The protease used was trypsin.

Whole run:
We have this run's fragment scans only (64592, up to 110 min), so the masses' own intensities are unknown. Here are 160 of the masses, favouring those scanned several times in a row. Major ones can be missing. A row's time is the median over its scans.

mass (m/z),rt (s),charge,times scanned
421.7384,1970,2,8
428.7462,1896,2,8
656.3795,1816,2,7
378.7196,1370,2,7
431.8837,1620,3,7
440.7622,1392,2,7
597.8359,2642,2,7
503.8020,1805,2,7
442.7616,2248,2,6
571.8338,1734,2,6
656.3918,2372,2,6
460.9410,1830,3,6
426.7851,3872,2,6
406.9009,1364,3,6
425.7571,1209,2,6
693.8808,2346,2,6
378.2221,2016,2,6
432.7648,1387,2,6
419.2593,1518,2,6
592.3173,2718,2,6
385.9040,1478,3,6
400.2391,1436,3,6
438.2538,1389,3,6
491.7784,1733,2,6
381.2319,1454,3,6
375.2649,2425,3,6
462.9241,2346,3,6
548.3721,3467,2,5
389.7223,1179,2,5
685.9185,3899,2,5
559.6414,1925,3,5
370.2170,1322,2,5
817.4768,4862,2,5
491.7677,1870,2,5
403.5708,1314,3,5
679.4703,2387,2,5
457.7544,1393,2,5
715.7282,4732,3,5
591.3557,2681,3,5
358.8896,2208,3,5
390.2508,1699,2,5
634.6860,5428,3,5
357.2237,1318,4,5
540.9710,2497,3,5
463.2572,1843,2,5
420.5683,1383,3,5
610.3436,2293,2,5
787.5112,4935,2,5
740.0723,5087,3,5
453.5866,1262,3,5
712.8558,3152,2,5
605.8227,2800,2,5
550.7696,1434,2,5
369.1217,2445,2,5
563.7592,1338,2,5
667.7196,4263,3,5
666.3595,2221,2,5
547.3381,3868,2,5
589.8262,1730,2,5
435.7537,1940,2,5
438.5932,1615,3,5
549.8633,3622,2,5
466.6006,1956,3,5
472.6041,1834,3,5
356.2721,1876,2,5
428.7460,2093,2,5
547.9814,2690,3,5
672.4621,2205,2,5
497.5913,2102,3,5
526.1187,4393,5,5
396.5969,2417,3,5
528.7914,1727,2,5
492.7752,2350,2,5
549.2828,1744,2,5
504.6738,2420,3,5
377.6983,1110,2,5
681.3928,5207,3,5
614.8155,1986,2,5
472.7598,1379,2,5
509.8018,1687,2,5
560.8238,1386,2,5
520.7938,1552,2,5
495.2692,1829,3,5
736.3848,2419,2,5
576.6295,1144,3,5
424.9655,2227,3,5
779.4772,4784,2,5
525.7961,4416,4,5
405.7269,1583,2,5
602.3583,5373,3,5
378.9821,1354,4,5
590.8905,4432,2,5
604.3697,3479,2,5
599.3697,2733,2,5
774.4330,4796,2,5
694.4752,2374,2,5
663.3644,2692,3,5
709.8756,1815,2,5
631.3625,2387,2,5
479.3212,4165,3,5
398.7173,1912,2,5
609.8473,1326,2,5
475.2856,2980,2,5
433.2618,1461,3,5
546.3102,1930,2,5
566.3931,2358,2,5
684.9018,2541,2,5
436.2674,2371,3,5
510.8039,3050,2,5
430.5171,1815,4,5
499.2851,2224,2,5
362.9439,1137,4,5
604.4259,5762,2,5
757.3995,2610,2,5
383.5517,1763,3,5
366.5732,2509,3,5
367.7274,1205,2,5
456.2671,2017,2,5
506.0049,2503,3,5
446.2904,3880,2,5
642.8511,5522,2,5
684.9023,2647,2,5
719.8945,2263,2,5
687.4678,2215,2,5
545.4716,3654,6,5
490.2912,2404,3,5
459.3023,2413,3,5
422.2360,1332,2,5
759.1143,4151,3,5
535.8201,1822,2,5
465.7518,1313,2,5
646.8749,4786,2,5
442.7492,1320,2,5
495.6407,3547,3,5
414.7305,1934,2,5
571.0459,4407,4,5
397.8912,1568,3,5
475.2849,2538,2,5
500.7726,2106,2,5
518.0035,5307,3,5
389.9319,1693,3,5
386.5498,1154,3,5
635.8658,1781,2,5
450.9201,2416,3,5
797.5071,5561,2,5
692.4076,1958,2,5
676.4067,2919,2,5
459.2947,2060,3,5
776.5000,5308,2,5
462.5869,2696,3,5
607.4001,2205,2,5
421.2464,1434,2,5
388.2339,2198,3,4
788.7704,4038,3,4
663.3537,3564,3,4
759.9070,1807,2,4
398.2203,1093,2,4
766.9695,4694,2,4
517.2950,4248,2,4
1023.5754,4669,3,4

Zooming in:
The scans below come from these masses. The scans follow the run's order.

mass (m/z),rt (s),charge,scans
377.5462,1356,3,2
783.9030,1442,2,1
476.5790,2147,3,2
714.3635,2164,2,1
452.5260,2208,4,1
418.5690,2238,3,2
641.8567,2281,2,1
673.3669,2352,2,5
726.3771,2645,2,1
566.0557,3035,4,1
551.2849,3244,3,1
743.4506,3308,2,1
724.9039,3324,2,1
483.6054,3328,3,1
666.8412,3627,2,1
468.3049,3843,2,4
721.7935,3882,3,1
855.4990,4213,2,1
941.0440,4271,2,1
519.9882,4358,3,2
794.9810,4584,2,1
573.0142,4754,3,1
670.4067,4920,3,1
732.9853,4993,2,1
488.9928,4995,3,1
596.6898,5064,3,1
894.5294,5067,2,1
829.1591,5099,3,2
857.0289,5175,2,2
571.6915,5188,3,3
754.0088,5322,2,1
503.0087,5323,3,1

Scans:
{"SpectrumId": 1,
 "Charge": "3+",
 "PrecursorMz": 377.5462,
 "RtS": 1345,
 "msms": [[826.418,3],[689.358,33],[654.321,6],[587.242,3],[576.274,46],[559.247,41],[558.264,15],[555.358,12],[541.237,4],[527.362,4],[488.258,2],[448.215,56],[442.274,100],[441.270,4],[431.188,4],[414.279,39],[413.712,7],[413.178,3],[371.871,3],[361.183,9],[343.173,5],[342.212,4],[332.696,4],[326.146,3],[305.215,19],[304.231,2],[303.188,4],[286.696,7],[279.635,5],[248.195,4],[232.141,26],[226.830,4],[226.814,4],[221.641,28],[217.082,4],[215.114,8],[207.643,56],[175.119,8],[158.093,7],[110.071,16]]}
Candidates:
1) [+304.2071]-HLQSEGR: confident
What each peak is: 442.274 [b1] | 448.215 [y4] | 576.274 [y5] | 559.247 [y5-NH3] | 414.279 [a1] | 689.358 [y6] | 221.641 [b1²⁺] | 232.141 [y2] | 305.215 [tag ion] | 110.071 [immonium H] | 558.264 [y5-H2O] | 555.358 [b2] | 361.183 [y3] | 175.119 [y1] | 215.114 [y2-NH3] | 158.093 [y1-NH3] | 279.635 [y5-H2O²⁺] | 343.173 [y3-H2O] | 431.188 [y4-NH3] | 342.212 [b3²⁺] | 217.082 [internal SE] | 527.362 [a2] | 371.871 [precursor-NH3³⁺]

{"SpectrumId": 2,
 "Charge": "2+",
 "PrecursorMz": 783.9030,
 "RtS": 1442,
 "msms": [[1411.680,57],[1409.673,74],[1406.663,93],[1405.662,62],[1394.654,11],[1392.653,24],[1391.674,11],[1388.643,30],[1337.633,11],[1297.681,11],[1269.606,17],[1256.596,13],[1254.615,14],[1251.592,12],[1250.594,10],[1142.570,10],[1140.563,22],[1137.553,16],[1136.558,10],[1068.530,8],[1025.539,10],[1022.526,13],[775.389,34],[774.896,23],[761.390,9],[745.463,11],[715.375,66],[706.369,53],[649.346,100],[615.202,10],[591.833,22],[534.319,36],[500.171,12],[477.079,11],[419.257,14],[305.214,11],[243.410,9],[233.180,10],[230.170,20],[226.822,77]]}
Candidates:
1) [+304.2071]-NTK[+304.2071]DDDNH: confident
What each peak is: 649.346 [b6²⁺] | 706.369 [b7²⁺] | 534.319 [b4²⁺] | 775.389 [precursor-NH3²⁺] | 774.896 [precursor-H2O²⁺] | 591.833 [b5²⁺] | 419.257 [b1] | 500.171 [y4] | 1297.681 [b6] | 305.214 [tag ion] | 615.202 [y5]

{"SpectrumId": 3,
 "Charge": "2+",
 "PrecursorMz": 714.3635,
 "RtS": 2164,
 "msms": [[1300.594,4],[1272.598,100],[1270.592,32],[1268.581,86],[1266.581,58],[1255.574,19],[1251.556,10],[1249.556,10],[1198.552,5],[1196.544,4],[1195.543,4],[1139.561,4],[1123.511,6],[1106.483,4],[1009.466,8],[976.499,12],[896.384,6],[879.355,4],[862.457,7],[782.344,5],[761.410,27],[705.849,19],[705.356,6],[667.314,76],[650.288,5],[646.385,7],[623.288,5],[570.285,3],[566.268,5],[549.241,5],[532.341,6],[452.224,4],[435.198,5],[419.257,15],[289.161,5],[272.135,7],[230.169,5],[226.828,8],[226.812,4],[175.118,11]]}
Candidates:
1) [+304.2071]-NLNDTNYNR: confident
What each peak is: 667.314 [y5] | 761.410 [b4] | 705.849 [precursor-NH3²⁺] | 419.257 [b1] | 976.499 [b6] | 175.118 [y1] | 1009.466 [y8] | 272.135 [y2-NH3] | 862.457 [b5] | 646.385 [b3] | 532.341 [b2] | 896.384 [y7] | 705.356 [precursor-H2O²⁺] | 549.241 [y4-NH3] | 782.344 [y6] | 435.198 [y3-NH3] | 566.268 [y4] | 289.161 [y2] | 650.288 [y5-NH3] | 452.224 [y3] | 1139.561 [b7] | 879.355 [y7-NH3]

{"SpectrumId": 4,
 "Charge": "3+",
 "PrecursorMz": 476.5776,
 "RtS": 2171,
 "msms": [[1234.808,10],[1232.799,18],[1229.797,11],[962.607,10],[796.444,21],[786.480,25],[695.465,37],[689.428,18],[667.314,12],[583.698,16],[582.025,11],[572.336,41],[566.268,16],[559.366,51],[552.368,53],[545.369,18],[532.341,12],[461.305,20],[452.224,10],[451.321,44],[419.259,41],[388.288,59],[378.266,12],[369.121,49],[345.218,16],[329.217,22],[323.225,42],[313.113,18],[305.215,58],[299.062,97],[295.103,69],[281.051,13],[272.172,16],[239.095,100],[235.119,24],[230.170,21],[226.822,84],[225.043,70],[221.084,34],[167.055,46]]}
Same neutral mass as scan 3, in a different charge state and at about the same time. Recurring here: that scan's b1, b2, y3, y4 and y5.
Candidates:
1) [+304.2071]-NLNDTNYNR: fairly confident
What each peak is: 305.215 [tag ion] | 419.259 [b1] | 566.268 [y4] | 532.341 [b2] | 667.314 [y5] | 452.224 [y3]

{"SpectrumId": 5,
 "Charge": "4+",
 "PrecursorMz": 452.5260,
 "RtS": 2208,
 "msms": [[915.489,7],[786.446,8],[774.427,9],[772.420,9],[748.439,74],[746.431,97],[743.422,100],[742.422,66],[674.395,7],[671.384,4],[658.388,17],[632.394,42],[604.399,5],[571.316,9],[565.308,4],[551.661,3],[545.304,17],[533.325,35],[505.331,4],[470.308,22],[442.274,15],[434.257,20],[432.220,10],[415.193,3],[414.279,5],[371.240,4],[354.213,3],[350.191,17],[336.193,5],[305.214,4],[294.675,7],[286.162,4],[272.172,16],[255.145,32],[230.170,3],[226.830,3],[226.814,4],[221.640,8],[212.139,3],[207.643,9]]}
Candidates: unidentified

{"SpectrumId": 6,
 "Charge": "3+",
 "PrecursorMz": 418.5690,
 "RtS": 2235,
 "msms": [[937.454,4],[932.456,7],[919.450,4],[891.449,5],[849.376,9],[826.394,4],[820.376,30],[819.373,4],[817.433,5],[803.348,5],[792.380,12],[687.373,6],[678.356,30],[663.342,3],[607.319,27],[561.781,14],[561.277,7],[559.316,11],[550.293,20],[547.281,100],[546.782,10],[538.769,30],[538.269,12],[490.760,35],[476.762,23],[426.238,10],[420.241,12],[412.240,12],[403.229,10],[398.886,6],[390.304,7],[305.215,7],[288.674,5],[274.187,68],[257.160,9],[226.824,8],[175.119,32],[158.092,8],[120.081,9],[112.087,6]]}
Candidates:
1) [+304.2071]-DRAGFEVR: confident
What each peak is: 274.187 [y2] | 490.760 [b6²⁺] | 175.119 [y1] | 678.356 [y6] | 607.319 [y5] | 550.293 [y4] | 420.241 [b1] | 559.316 [b2-NH3] | 426.238 [b5²⁺] | 403.229 [y3] | 257.160 [y2-NH3] | 120.081 [immonium F] | 158.092 [y1-NH3] | 305.215 [tag ion] | 112.087 [immonium R-NH3] | 687.373 [b4-NH3] | 817.433 [y7-NH3] | 288.674 [b2²⁺]

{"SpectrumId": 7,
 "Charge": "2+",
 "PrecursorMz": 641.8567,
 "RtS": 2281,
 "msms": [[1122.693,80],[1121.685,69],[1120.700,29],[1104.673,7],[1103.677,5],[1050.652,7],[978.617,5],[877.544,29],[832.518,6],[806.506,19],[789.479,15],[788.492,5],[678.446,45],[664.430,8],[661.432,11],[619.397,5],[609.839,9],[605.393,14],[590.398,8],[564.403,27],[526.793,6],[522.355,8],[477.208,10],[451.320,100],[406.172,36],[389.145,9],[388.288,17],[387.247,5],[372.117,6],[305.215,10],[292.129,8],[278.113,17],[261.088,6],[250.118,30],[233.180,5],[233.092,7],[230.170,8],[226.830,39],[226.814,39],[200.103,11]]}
Candidates:
1) NYQAQNLK[+304.2071]: confident
What each peak is: 451.320 [y1] | 678.446 [y3] | 406.172 [b3] | 250.118 [a2] | 877.544 [y5] | 564.403 [y2] | 806.506 [y4] | 278.113 [b2] | 789.479 [y4-NH3] | 200.103 [internal QA] | 477.208 [b4] | 305.215 [tag ion] | 389.145 [b3-NH3] | 292.129 [internal YQ] | 261.088 [b2-NH3] | 788.492 [y4-H2O]

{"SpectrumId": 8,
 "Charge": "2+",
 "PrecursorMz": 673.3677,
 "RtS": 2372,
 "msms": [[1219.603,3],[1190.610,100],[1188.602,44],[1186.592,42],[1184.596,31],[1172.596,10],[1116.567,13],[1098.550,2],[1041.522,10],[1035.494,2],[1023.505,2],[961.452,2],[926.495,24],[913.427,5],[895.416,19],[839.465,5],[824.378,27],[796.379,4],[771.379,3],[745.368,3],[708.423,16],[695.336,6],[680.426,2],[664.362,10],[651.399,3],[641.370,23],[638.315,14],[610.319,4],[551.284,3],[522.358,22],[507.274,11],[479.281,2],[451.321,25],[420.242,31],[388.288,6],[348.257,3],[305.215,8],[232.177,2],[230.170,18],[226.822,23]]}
Candidates:
1) [+304.2071]-DSMGEAK[+304.2071]: confident
What each peak is: 420.242 [b1] | 824.378 [b5] | 451.321 [y1] | 926.495 [y6] | 522.358 [y2] | 895.416 [b6] | 708.423 [y4] | 638.315 [b3] | 507.274 [b2] | 664.362 [precursor-H2O²⁺] | 305.215 [tag ion] | 695.336 [b4] | 839.465 [y5] | 610.319 [a3] | 796.379 [a5] | 651.399 [y3] | 479.281 [a2]

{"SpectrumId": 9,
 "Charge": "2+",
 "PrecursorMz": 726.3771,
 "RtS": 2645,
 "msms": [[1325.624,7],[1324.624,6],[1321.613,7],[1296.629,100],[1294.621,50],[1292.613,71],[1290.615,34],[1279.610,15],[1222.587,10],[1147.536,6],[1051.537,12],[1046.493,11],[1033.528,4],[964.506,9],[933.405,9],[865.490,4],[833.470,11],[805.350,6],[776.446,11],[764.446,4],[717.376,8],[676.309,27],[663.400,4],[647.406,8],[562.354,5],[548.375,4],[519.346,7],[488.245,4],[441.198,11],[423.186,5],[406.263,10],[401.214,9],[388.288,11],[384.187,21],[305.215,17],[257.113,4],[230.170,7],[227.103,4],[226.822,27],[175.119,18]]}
Candidates:
1) [+304.2071]-TLQEGMSPER: confident
What each peak is: 676.309 [y6] | 384.187 [y3-NH3] | 175.119 [y1] | 305.215 [tag ion] | 1051.537 [b7] | 1046.493 [y9] | 776.446 [b4] | 833.470 [b5] | 406.263 [b1] | 964.506 [b6] | 401.214 [y3] | 933.405 [y8] | 647.406 [b3] | 717.376 [precursor-H2O²⁺] | 519.346 [b2] | 805.350 [y7] | 1033.528 [b7-H2O] | 488.245 [y4]

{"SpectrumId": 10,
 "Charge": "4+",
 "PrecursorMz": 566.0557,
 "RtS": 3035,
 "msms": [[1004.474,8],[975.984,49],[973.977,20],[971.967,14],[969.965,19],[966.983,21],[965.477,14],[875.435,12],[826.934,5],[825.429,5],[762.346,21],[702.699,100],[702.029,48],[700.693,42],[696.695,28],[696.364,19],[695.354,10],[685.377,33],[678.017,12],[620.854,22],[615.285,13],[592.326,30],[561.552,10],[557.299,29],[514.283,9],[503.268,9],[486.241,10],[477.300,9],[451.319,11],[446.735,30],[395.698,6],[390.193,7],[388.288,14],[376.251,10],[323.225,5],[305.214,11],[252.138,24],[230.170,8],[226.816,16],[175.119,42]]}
Candidates:
1) [+304.2071]-ATDESK[+304.2071]ELFEGRDR: confident
What each peak is: 175.119 [y1] | 685.377 [b7²⁺] | 592.326 [b3] | 446.735 [y7²⁺] | 557.299 [y11³⁺] | 696.695 [b13³⁺ isotope] | 252.138 [y4²⁺] | 620.854 [b6²⁺] | 762.346 [y6-NH3] | 696.364 [b13³⁺] | 615.285 [y5-NH3] | 875.435 [y7-NH3] | 305.214 [tag ion] | 561.552 [precursor-H2O⁴⁺] | 486.241 [y4-NH3] | 376.251 [b1] | 503.268 [y4] | 477.300 [b2] | 514.283 [y10³⁺] | 1004.474 [y8-NH3] | 390.193 [y6²⁺] | 826.934 [y11-NH3²⁺]

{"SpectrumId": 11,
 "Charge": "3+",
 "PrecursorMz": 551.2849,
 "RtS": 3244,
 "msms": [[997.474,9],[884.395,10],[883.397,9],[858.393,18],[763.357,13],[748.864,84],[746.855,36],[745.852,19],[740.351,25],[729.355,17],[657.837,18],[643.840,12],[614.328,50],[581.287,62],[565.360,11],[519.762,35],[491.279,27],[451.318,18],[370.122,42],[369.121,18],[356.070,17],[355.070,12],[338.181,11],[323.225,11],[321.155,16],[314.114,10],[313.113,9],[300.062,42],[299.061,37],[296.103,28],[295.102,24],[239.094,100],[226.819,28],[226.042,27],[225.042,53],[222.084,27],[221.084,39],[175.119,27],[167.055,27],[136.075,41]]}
Candidates:
1) [+304.2071]-GEFREDLYYR: confident
What each peak is: 581.287 [y8²⁺] | 614.328 [y4] | 136.075 [immonium Y] | 519.762 [b6²⁺] | 491.279 [b2] | 175.119 [y1] | 657.837 [b8²⁺] | 858.393 [y6] | 729.355 [y5] | 321.155 [y2-NH3] | 338.181 [y2] | 997.474 [y7-NH3]

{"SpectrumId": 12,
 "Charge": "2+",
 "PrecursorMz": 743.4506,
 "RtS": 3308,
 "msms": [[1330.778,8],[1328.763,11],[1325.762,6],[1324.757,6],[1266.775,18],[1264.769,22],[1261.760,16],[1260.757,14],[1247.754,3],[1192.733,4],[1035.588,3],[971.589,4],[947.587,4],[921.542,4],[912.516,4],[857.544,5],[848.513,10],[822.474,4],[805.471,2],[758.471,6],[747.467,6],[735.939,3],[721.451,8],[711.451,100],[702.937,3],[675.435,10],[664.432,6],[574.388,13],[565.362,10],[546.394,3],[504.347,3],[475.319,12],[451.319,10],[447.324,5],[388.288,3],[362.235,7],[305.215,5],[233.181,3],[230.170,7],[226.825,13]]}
Candidates:
1) [+304.2071]-GLVTM[+15.9949]VNK[+304.2071]: confident
What each peak is: 711.451 [precursor-CH4SO²⁺] | 574.388 [b3] | 475.319 [b2] | 451.319 [y1] | 565.362 [y2] | 848.513 [y5-CH4SO] | 675.435 [b4] | 362.235 [b1] | 758.471 [b5-CH4SO] | 747.467 [y4-CH4SO] | 664.432 [y3] | 447.324 [a2] | 857.544 [b6-CH4SO] | 305.215 [tag ion] | 822.474 [b5] | 947.587 [y6-CH4SO] | 912.516 [y5] | 921.542 [b6] | 971.589 [b7-CH4SO] | 546.394 [a3] | 1035.588 [b7]

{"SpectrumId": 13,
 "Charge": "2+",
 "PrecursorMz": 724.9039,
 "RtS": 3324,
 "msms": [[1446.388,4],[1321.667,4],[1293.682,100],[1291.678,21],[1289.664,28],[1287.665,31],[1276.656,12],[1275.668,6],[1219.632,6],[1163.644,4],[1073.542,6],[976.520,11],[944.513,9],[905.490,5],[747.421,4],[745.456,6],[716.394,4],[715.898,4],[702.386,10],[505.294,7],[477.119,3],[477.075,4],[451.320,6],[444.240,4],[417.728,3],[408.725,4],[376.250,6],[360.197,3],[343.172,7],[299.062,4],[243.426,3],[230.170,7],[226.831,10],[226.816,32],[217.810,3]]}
Candidates:
1) [+304.2071]-AELESAALNAR: confident
What each peak is: 976.520 [b7] | 702.386 [y7] | 944.513 [y9] | 505.294 [b2] | 343.172 [y3-NH3] | 376.250 [b1] | 1073.542 [y10] | 905.490 [b6] | 747.421 [b4] | 716.394 [precursor-NH3²⁺] | 715.898 [precursor-H2O²⁺] | 360.197 [y3]

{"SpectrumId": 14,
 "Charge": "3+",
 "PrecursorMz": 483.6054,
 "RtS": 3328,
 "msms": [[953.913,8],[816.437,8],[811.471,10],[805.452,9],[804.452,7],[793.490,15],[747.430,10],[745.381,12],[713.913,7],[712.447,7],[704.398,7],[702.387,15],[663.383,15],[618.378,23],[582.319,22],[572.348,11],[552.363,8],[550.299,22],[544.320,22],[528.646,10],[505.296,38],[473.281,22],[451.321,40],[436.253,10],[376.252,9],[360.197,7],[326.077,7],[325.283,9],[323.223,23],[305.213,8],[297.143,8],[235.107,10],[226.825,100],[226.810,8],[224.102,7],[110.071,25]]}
Same neutral mass as scan 13, in a different charge state and at about the same time. The peaks in common include scan 13's b1, b2, b4, y3 and y7.
Candidates:
1) [+304.2071]-AELESAALNAR: confident
What each peak is: 505.296 [b2] | 618.378 [b3] | 473.281 [y4] | 544.320 [y5] | 702.387 [y7] | 747.430 [b4] | 376.252 [b1] | 816.437 [b5-H2O] | 305.213 [tag ion] | 360.197 [y3]

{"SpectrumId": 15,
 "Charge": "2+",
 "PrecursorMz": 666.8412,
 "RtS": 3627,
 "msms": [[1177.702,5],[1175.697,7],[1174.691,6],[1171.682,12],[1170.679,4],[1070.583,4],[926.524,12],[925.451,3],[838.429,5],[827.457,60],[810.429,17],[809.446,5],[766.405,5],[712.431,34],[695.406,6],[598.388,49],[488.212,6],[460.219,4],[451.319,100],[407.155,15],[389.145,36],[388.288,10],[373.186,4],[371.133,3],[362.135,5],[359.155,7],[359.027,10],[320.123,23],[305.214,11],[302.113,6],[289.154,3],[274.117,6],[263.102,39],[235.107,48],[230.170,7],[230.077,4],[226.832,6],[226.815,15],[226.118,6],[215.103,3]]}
Candidates:
1) DFGSVDNFK[+304.2071]: confident
What each peak is: 451.319 [y1] | 827.457 [y4] | 598.388 [y2] | 235.107 [a2] | 263.102 [b2] | 389.145 [b4-H2O] | 712.431 [y3] | 320.123 [b3] | 810.429 [y4-NH3] | 407.155 [b4] | 926.524 [y5] | 305.214 [tag ion] | 359.155 [internal GSVD] | 302.113 [b3-H2O] | 695.406 [y3-NH3] | 488.212 [b5-H2O] | 809.446 [y4-H2O] | 1070.583 [y7] | 230.077 [internal DN] | 215.103 [internal VD]

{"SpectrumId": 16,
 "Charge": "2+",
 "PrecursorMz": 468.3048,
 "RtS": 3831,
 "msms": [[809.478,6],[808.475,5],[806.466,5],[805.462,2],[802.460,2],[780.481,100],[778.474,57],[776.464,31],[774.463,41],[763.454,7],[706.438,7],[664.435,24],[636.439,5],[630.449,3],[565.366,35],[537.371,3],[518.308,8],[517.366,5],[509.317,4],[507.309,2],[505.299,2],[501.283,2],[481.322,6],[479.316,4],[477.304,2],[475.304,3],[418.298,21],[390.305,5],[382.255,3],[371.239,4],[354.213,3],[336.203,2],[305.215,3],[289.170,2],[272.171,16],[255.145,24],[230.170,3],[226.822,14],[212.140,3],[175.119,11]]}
Candidates: not identified

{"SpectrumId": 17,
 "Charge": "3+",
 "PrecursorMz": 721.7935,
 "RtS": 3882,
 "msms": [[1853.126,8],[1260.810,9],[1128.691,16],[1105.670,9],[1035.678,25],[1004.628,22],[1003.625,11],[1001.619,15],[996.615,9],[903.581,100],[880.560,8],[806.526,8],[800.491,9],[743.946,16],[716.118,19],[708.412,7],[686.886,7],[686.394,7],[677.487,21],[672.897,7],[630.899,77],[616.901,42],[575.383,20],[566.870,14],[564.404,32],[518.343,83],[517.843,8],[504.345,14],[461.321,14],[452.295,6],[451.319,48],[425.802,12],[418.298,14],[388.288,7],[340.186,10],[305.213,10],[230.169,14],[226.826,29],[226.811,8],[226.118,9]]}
Candidates:
1) [+304.2071]-LK[+304.2071]ANPQPELLK[+304.2071]: confident
What each peak is: 903.581 [y5] | 518.343 [b4²⁺] | 630.899 [b6²⁺] | 451.319 [y1] | 564.404 [y2] | 1035.678 [b4] | 677.487 [y3] | 716.118 [precursor-NH3³⁺] | 1128.691 [y7] | 743.946 [b8²⁺] | 504.345 [internal K[+304.2071]A] | 418.298 [b1] | 461.321 [b3²⁺] | 566.870 [b5²⁺] | 425.802 [b2²⁺] | 305.213 [tag ion] | 340.186 [internal PEL] | 800.491 [b9²⁺] | 226.118 [internal PQ] | 806.526 [y4] | 452.295 [y5²⁺]

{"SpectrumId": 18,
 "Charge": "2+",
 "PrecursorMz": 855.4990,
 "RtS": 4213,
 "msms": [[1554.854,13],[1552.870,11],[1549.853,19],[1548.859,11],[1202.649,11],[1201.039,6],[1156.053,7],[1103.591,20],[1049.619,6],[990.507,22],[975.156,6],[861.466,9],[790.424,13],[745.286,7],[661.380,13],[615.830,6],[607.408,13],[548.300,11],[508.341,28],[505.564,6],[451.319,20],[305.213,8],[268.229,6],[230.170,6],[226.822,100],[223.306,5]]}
Candidates:
1) [+304.2071]-GDALEAEIVGK[+304.2071]: confident
What each peak is: 508.341 [y2] | 990.507 [b7] | 451.319 [y1] | 1103.591 [b8] | 790.424 [b5] | 607.408 [y3] | 661.380 [b4] | 548.300 [b3] | 1202.649 [b9] | 861.466 [b6] | 305.213 [tag ion] | 1049.619 [y7]

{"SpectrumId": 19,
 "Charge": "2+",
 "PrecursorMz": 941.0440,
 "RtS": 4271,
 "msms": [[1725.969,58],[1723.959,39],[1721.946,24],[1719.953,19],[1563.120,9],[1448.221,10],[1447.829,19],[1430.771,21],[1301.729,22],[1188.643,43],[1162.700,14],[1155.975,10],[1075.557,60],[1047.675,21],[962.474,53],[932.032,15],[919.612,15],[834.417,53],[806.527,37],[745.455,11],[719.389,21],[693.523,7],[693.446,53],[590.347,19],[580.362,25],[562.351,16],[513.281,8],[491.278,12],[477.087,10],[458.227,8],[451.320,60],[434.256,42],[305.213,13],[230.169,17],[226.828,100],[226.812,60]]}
Candidates:
1) [+304.2071]-EGVEDQLILEK[+304.2071]: confident
What each peak is: 1075.557 [b7] | 451.320 [y1] | 834.417 [b5] | 962.474 [b6] | 693.446 [y3] | 1188.643 [b8] | 434.256 [b1] | 806.527 [y4] | 580.362 [y2] | 1301.729 [b9] | 719.389 [b4] | 1047.675 [y6] | 1430.771 [b10] | 590.347 [b3] | 1447.829 [y10] | 562.351 [a3] | 932.032 [precursor-H2O²⁺] | 919.612 [y5] | 1162.700 [y7] | 305.213 [tag ion] | 491.278 [b2]

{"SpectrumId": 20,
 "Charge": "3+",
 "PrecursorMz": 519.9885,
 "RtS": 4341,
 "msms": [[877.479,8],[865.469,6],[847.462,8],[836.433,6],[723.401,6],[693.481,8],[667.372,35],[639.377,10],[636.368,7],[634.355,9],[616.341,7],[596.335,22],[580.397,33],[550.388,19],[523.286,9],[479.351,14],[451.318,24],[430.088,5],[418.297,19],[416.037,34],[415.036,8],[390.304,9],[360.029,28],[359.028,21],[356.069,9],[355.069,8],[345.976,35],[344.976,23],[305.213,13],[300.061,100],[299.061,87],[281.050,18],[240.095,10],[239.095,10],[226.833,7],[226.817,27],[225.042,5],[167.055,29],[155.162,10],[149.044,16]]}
Candidates:
1) [+304.2071]-MSISATLVK[+304.2071]: fairly confident
What each peak is: 451.318 [y1] | 550.388 [y2] | 305.213 [tag ion] | 523.286 [b2] | 877.479 [b6-H2O] | 636.368 [b3] | 723.401 [b4]

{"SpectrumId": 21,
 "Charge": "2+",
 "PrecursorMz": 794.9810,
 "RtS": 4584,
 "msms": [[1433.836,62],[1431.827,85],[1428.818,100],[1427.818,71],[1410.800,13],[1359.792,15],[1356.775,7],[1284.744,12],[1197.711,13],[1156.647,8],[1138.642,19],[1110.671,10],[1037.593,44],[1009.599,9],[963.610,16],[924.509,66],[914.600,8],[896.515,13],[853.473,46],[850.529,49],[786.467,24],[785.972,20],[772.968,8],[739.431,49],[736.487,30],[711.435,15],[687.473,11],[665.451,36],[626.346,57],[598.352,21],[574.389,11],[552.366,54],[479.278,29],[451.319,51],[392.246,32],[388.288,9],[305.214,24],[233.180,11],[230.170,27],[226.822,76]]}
Candidates:
1) [+304.2071]-SSFINALTK[+304.2071]: confident
What each peak is: 924.509 [b6] | 626.346 [b3] | 552.366 [y2] | 451.319 [y1] | 739.431 [b4] | 850.529 [y5] | 853.473 [b5] | 1037.593 [b7] | 665.451 [y3] | 392.246 [b1] | 736.487 [y4] | 479.278 [b2] | 305.214 [tag ion] | 786.467 [precursor-NH3²⁺] | 598.352 [a3] | 785.972 [precursor-H2O²⁺] | 1138.642 [b8] | 963.610 [y6] | 711.435 [a4] | 1197.711 [y8] | 896.515 [a6] | 1009.599 [a7]

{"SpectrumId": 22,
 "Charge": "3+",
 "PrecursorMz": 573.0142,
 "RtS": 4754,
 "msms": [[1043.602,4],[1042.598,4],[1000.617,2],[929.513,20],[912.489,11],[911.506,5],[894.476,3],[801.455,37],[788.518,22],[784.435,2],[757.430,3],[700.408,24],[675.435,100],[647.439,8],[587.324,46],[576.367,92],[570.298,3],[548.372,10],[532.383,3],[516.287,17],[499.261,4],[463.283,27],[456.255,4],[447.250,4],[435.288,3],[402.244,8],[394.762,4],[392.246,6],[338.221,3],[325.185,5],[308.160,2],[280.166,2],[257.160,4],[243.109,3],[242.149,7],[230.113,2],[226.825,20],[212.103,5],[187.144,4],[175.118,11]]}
Candidates:
1) [+304.2071]-SALVIQTLANGAVR: confident
What each peak is: 675.435 [b4] | 576.367 [b3] | 587.324 [y6] | 801.455 [y8] | 463.283 [b2] | 700.408 [y7] | 788.518 [b5] | 929.513 [y9] | 516.287 [y5] | 912.489 [y9-NH3] | 175.118 [y1] | 548.372 [a3] | 647.439 [a4] | 402.244 [y4] | 242.149 [internal IQ] | 392.246 [b1] | 911.506 [y9-H2O] | 212.103 [internal QT-H2O] | 456.255 [y9-H2O²⁺] | 1043.602 [y10 isotope] | 257.160 [y2-NH3] | 499.261 [y5-NH3] | 1042.598 [y10] | 570.298 [y6-NH3] | 435.288 [a2] | 243.109 [internal ANG] | 230.113 [internal QT] | 784.435 [y8-NH3]

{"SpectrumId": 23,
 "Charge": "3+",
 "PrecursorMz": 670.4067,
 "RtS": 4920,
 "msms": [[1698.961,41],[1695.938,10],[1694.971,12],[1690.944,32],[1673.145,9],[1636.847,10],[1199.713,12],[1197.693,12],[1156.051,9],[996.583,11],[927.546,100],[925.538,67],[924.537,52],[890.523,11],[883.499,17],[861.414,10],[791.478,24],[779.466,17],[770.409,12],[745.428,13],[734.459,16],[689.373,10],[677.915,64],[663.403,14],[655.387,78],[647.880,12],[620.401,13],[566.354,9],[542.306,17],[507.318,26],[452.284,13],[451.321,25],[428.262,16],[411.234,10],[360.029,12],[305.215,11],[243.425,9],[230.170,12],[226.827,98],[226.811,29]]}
Candidates:
1) [+304.2071]-FK[+304.2071]EILDINPVGR: confident
What each peak is: 655.387 [y6] | 677.915 [b6²⁺] | 507.318 [b3²⁺] | 791.478 [b8²⁺] | 883.499 [y8] | 779.466 [y11²⁺] | 542.306 [y5] | 734.459 [b7²⁺] | 428.262 [y4] | 452.284 [b1] | 620.401 [b5²⁺] | 770.409 [y7] | 305.215 [tag ion] | 996.583 [y9] | 411.234 [y4-NH3]

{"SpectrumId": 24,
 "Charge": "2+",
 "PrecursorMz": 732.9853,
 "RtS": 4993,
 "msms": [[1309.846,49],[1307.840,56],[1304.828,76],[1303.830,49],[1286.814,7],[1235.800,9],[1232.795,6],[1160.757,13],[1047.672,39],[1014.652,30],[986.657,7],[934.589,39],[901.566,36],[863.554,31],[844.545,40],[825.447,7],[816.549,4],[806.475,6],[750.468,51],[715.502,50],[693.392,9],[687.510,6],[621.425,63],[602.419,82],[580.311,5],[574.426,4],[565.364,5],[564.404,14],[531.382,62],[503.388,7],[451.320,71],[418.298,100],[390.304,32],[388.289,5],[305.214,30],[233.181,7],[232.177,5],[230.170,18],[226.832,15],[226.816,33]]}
Candidates:
1) [+304.2071]-LLAIEGIK[+304.2071]: confident
What each peak is: 418.298 [b1] | 602.419 [b3] | 451.320 [y1] | 621.425 [y3] | 531.382 [b2] | 750.468 [y4] | 715.502 [b4] | 844.545 [b5] | 934.589 [y6] | 1047.672 [y7] | 901.566 [b6] | 390.304 [a1] | 863.554 [y5] | 305.214 [tag ion] | 1014.652 [b7] | 564.404 [y2] | 503.388 [a2] | 986.657 [a7] | 687.510 [a4] | 574.426 [a3] | 816.549 [a5]

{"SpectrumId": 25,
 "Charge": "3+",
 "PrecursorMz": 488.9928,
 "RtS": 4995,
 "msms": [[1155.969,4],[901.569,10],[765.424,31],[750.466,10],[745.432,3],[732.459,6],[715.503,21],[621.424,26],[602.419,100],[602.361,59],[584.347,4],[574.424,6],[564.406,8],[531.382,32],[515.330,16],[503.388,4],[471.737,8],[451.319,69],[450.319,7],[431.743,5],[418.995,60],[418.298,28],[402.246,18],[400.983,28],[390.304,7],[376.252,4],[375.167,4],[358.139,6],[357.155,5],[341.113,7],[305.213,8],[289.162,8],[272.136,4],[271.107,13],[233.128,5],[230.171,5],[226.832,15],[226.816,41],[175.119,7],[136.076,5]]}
Same neutral mass as scan 24, in a different charge state and at about the same time. The peaks in common include scan 24's b2, b3, b4, b6, y1, y2, y3 and y4.
Candidates:
1) [+304.2071]-LLAIEGIK[+304.2071]: confident
What each peak is: 602.419 [b3] | 451.319 [y1] | 531.382 [b2] | 418.298 [b1] | 621.424 [y3] | 715.503 [b4] | 515.330 [y7-H2O²⁺] | 901.569 [b6] | 750.466 [y4] | 564.406 [y2] | 305.213 [tag ion] | 390.304 [a1] | 574.424 [a3] | 732.459 [y4-H2O] | 503.388 [a2]

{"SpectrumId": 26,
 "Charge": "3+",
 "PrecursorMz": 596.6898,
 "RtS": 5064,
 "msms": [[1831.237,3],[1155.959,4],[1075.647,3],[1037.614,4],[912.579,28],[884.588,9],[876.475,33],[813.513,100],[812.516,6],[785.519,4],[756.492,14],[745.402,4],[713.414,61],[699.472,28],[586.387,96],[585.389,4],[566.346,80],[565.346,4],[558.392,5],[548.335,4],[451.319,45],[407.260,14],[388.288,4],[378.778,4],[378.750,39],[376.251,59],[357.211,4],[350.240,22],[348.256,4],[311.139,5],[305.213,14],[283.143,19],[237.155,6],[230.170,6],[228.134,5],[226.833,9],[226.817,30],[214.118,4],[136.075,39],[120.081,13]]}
Candidates:
1) [+304.2071]-APLLGGVYFDK[+304.2071]: confident
What each peak is: 813.513 [b6] | 586.387 [b3] | 566.346 [y2] | 713.414 [y3] | 376.251 [b1] | 451.319 [y1] | 136.075 [immonium Y] | 876.475 [y4] | 699.472 [b4] | 912.579 [b7] | 283.143 [internal YF-CO] | 305.213 [tag ion] | 756.492 [b5] | 120.081 [immonium F] | 884.588 [a7] | 228.134 [internal LGG] | 311.139 [internal YF] | 558.392 [a3] | 357.211 [y3²⁺] | 348.256 [a1] | 548.335 [y2-H2O] | 785.519 [a6] | 214.118 [internal GGV] | 1075.647 [b8]

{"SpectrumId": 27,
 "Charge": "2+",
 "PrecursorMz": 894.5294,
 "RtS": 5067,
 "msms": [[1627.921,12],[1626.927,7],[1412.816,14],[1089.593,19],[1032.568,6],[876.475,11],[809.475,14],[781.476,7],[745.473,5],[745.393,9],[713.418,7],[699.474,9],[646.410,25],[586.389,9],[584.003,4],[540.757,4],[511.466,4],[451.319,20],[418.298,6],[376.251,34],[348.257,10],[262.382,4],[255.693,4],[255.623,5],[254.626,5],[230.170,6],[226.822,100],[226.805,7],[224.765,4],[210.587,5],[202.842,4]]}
Same neutral mass as scan 26, in a different charge state and at about the same time. The peaks in common include scan 26's b1, b3, b4, y1, y3 and y4.
Candidates:
1) [+304.2071]-APLLGGVYFDK[+304.2071]: confident
What each peak is: 376.251 [b1] | 451.319 [y1] | 1089.593 [y7] | 1412.816 [y10] | 876.475 [y4] | 348.257 [a1] | 586.389 [b3] | 699.474 [b4] | 713.418 [y3] | 1032.568 [y6]

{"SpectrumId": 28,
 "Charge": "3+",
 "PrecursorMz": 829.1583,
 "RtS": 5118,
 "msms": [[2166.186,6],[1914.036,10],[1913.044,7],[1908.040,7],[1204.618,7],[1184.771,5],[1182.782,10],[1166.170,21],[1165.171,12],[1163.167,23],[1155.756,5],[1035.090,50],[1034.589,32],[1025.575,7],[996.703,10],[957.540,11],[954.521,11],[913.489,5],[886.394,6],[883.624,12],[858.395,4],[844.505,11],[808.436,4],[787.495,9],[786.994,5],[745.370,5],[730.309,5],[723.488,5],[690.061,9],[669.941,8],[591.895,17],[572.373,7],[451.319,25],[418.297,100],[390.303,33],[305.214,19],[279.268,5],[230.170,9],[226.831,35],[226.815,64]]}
Candidates:
1) [+304.2071]-LPGPEDSFGVWLK[+304.2071]K[+304.2071]: confident
What each peak is: 418.297 [b1] | 1035.090 [y13²⁺ isotope] | 390.303 [a1] | 1034.589 [y13²⁺] | 451.319 [y1] | 305.214 [tag ion] | 591.895 [y4²⁺] | 883.624 [y2] | 844.505 [y9²⁺] | 1182.782 [y4] | 996.703 [y3] | 690.061 [y13³⁺] | 669.941 [y6²⁺] | 1025.575 [y13-H2O²⁺] | 572.373 [b3] | 1204.618 [b9] | 913.489 [b6] | 786.994 [y8²⁺]

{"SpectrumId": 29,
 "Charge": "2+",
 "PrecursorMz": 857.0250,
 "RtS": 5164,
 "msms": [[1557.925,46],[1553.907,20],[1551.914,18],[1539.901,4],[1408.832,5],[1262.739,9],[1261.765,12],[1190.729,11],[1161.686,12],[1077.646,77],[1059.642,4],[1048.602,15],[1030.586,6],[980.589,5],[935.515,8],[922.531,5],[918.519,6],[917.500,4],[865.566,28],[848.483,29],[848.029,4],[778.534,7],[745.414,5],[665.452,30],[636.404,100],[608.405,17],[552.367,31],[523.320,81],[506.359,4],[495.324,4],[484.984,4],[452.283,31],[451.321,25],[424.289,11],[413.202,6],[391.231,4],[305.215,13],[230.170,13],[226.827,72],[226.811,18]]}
Candidates:
1) [+304.2071]-FALPDSILTK[+304.2071]: confident
What each peak is: 636.404 [b3] | 523.320 [b2] | 1077.646 [y7] | 452.283 [b1] | 552.367 [y2] | 665.452 [y3] | 848.483 [b5] | 865.566 [y5] | 451.321 [y1] | 608.405 [a3] | 1048.602 [b7] | 305.215 [tag ion] | 1161.686 [b8] | 1261.765 [y9] | 424.289 [a1] | 1190.729 [y8] | 1262.739 [b9] | 935.515 [b6] | 778.534 [y4] | 413.202 [internal LPDS] | 1030.586 [b7-H2O] | 980.589 [y6] | 1059.642 [y7-H2O] | 917.500 [b6-H2O] | 848.029 [precursor-H2O²⁺] | 495.324 [a2]

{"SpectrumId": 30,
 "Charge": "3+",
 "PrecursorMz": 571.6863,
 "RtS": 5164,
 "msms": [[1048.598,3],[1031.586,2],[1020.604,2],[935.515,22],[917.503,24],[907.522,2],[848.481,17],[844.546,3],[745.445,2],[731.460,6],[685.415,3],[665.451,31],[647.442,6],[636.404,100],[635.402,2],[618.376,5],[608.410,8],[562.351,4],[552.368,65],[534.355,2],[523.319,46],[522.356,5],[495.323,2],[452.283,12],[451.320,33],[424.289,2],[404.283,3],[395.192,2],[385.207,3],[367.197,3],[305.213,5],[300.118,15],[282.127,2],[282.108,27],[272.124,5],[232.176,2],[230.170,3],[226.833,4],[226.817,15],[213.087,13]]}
The same neutral mass as scan 29, in a different charge state and at about the same time. Recurring here: that scan's b2, b3, b5, b6, b7, y1, y2 and y3.
Candidates:
1) [+304.2071]-FALPDSILTK[+304.2071]: confident
What each peak is: 636.404 [b3] | 552.368 [y2] | 523.319 [b2] | 451.320 [y1] | 665.451 [y3] | 282.108 [internal PDS-H2O] | 917.503 [b6-H2O] | 935.515 [b6] | 848.481 [b5] | 300.118 [internal PDS] | 213.087 [internal PD] | 452.283 [b1] | 608.410 [a3] | 647.442 [y3-H2O] | 305.213 [tag ion] | 1048.598 [b7] | 907.522 [a6] | 495.323 [a2] | 1020.604 [a7] | 424.289 [a1] | 534.355 [y2-H2O]

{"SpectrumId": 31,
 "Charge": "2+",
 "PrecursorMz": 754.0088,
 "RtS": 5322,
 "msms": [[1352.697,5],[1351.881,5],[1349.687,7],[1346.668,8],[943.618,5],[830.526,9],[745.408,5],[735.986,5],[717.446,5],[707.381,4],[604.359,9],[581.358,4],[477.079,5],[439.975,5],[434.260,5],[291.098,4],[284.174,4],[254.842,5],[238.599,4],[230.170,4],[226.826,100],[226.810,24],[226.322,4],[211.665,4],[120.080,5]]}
Candidates:
1) [+304.2071]-EVALLLLK[+304.2071]: fairly confident
What each peak is: 830.526 [b5] | 604.359 [b3] | 717.446 [b4] | 434.260 [b1] | 943.618 [b6]

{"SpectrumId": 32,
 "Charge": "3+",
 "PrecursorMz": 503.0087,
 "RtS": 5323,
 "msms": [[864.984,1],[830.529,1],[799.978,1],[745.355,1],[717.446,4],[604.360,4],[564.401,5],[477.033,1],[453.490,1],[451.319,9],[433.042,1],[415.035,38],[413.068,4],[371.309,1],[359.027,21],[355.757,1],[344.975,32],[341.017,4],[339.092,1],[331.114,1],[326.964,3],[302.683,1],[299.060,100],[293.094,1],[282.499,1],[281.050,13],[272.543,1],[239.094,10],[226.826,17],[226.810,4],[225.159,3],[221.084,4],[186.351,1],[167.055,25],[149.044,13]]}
Same neutral mass as scan 31, at another charge and at about the same time. Recurring here: that scan's b3, b4 and b5.
Candidates:
1) [+304.2071]-EVALLLLK[+304.2071]: fairly confident
What each peak is: 451.319 [y1] | 564.401 [y2] | 604.360 [b3] | 717.446 [b4] | 830.529 [b5]

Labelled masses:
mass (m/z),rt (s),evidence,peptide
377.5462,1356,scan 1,[+304.2071]-HLQSEGR
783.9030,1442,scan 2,[+304.2071]-NTK[+304.2071]DDDNH
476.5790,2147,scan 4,[+304.2071]-NLNDTNYNR
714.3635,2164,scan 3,[+304.2071]-NLNDTNYNR
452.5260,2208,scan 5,unknown
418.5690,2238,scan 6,[+304.2071]-DRAGFEVR
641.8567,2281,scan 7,NYQAQNLK[+304.2071]
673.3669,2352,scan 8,[+304.2071]-DSMGEAK[+304.2071]
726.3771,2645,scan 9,[+304.2071]-TLQEGMSPER
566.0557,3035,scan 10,[+304.2071]-ATDESK[+304.2071]ELFEGRDR
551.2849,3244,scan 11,[+304.2071]-GEFREDLYYR
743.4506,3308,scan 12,[+304.2071]-GLVTM[+15.9949]VNK[+304.2071]
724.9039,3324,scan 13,[+304.2071]-AELESAALNAR
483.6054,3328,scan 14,[+304.2071]-AELESAALNAR
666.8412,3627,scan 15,DFGSVDNFK[+304.2071]
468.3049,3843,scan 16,unknown
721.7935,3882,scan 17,[+304.2071]-LK[+304.2071]ANPQPELLK[+304.2071]
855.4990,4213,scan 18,[+304.2071]-GDALEAEIVGK[+304.2071]
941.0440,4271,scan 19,[+304.2071]-EGVEDQLILEK[+304.2071]
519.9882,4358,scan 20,[+304.2071]-MSISATLVK[+304.2071]
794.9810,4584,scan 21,[+304.2071]-SSFINALTK[+304.2071]
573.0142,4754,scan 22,[+304.2071]-SALVIQTLANGAVR
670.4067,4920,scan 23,[+304.2071]-FK[+304.2071]EILDINPVGR
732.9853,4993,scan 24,[+304.2071]-LLAIEGIK[+304.2071]
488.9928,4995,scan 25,[+304.2071]-LLAIEGIK[+304.2071]
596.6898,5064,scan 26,[+304.2071]-APLLGGVYFDK[+304.2071]
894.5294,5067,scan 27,[+304.2071]-APLLGGVYFDK[+304.2071]
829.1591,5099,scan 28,[+304.2071]-LPGPEDSFGVWLK[+304.2071]K[+304.2071]
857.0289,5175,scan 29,[+304.2071]-FALPDSILTK[+304.2071]
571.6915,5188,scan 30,[+304.2071]-FALPDSILTK[+304.2071]
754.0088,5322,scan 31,[+304.2071]-EVALLLLK[+304.2071]
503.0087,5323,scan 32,[+304.2071]-EVALLLLK[+304.2071]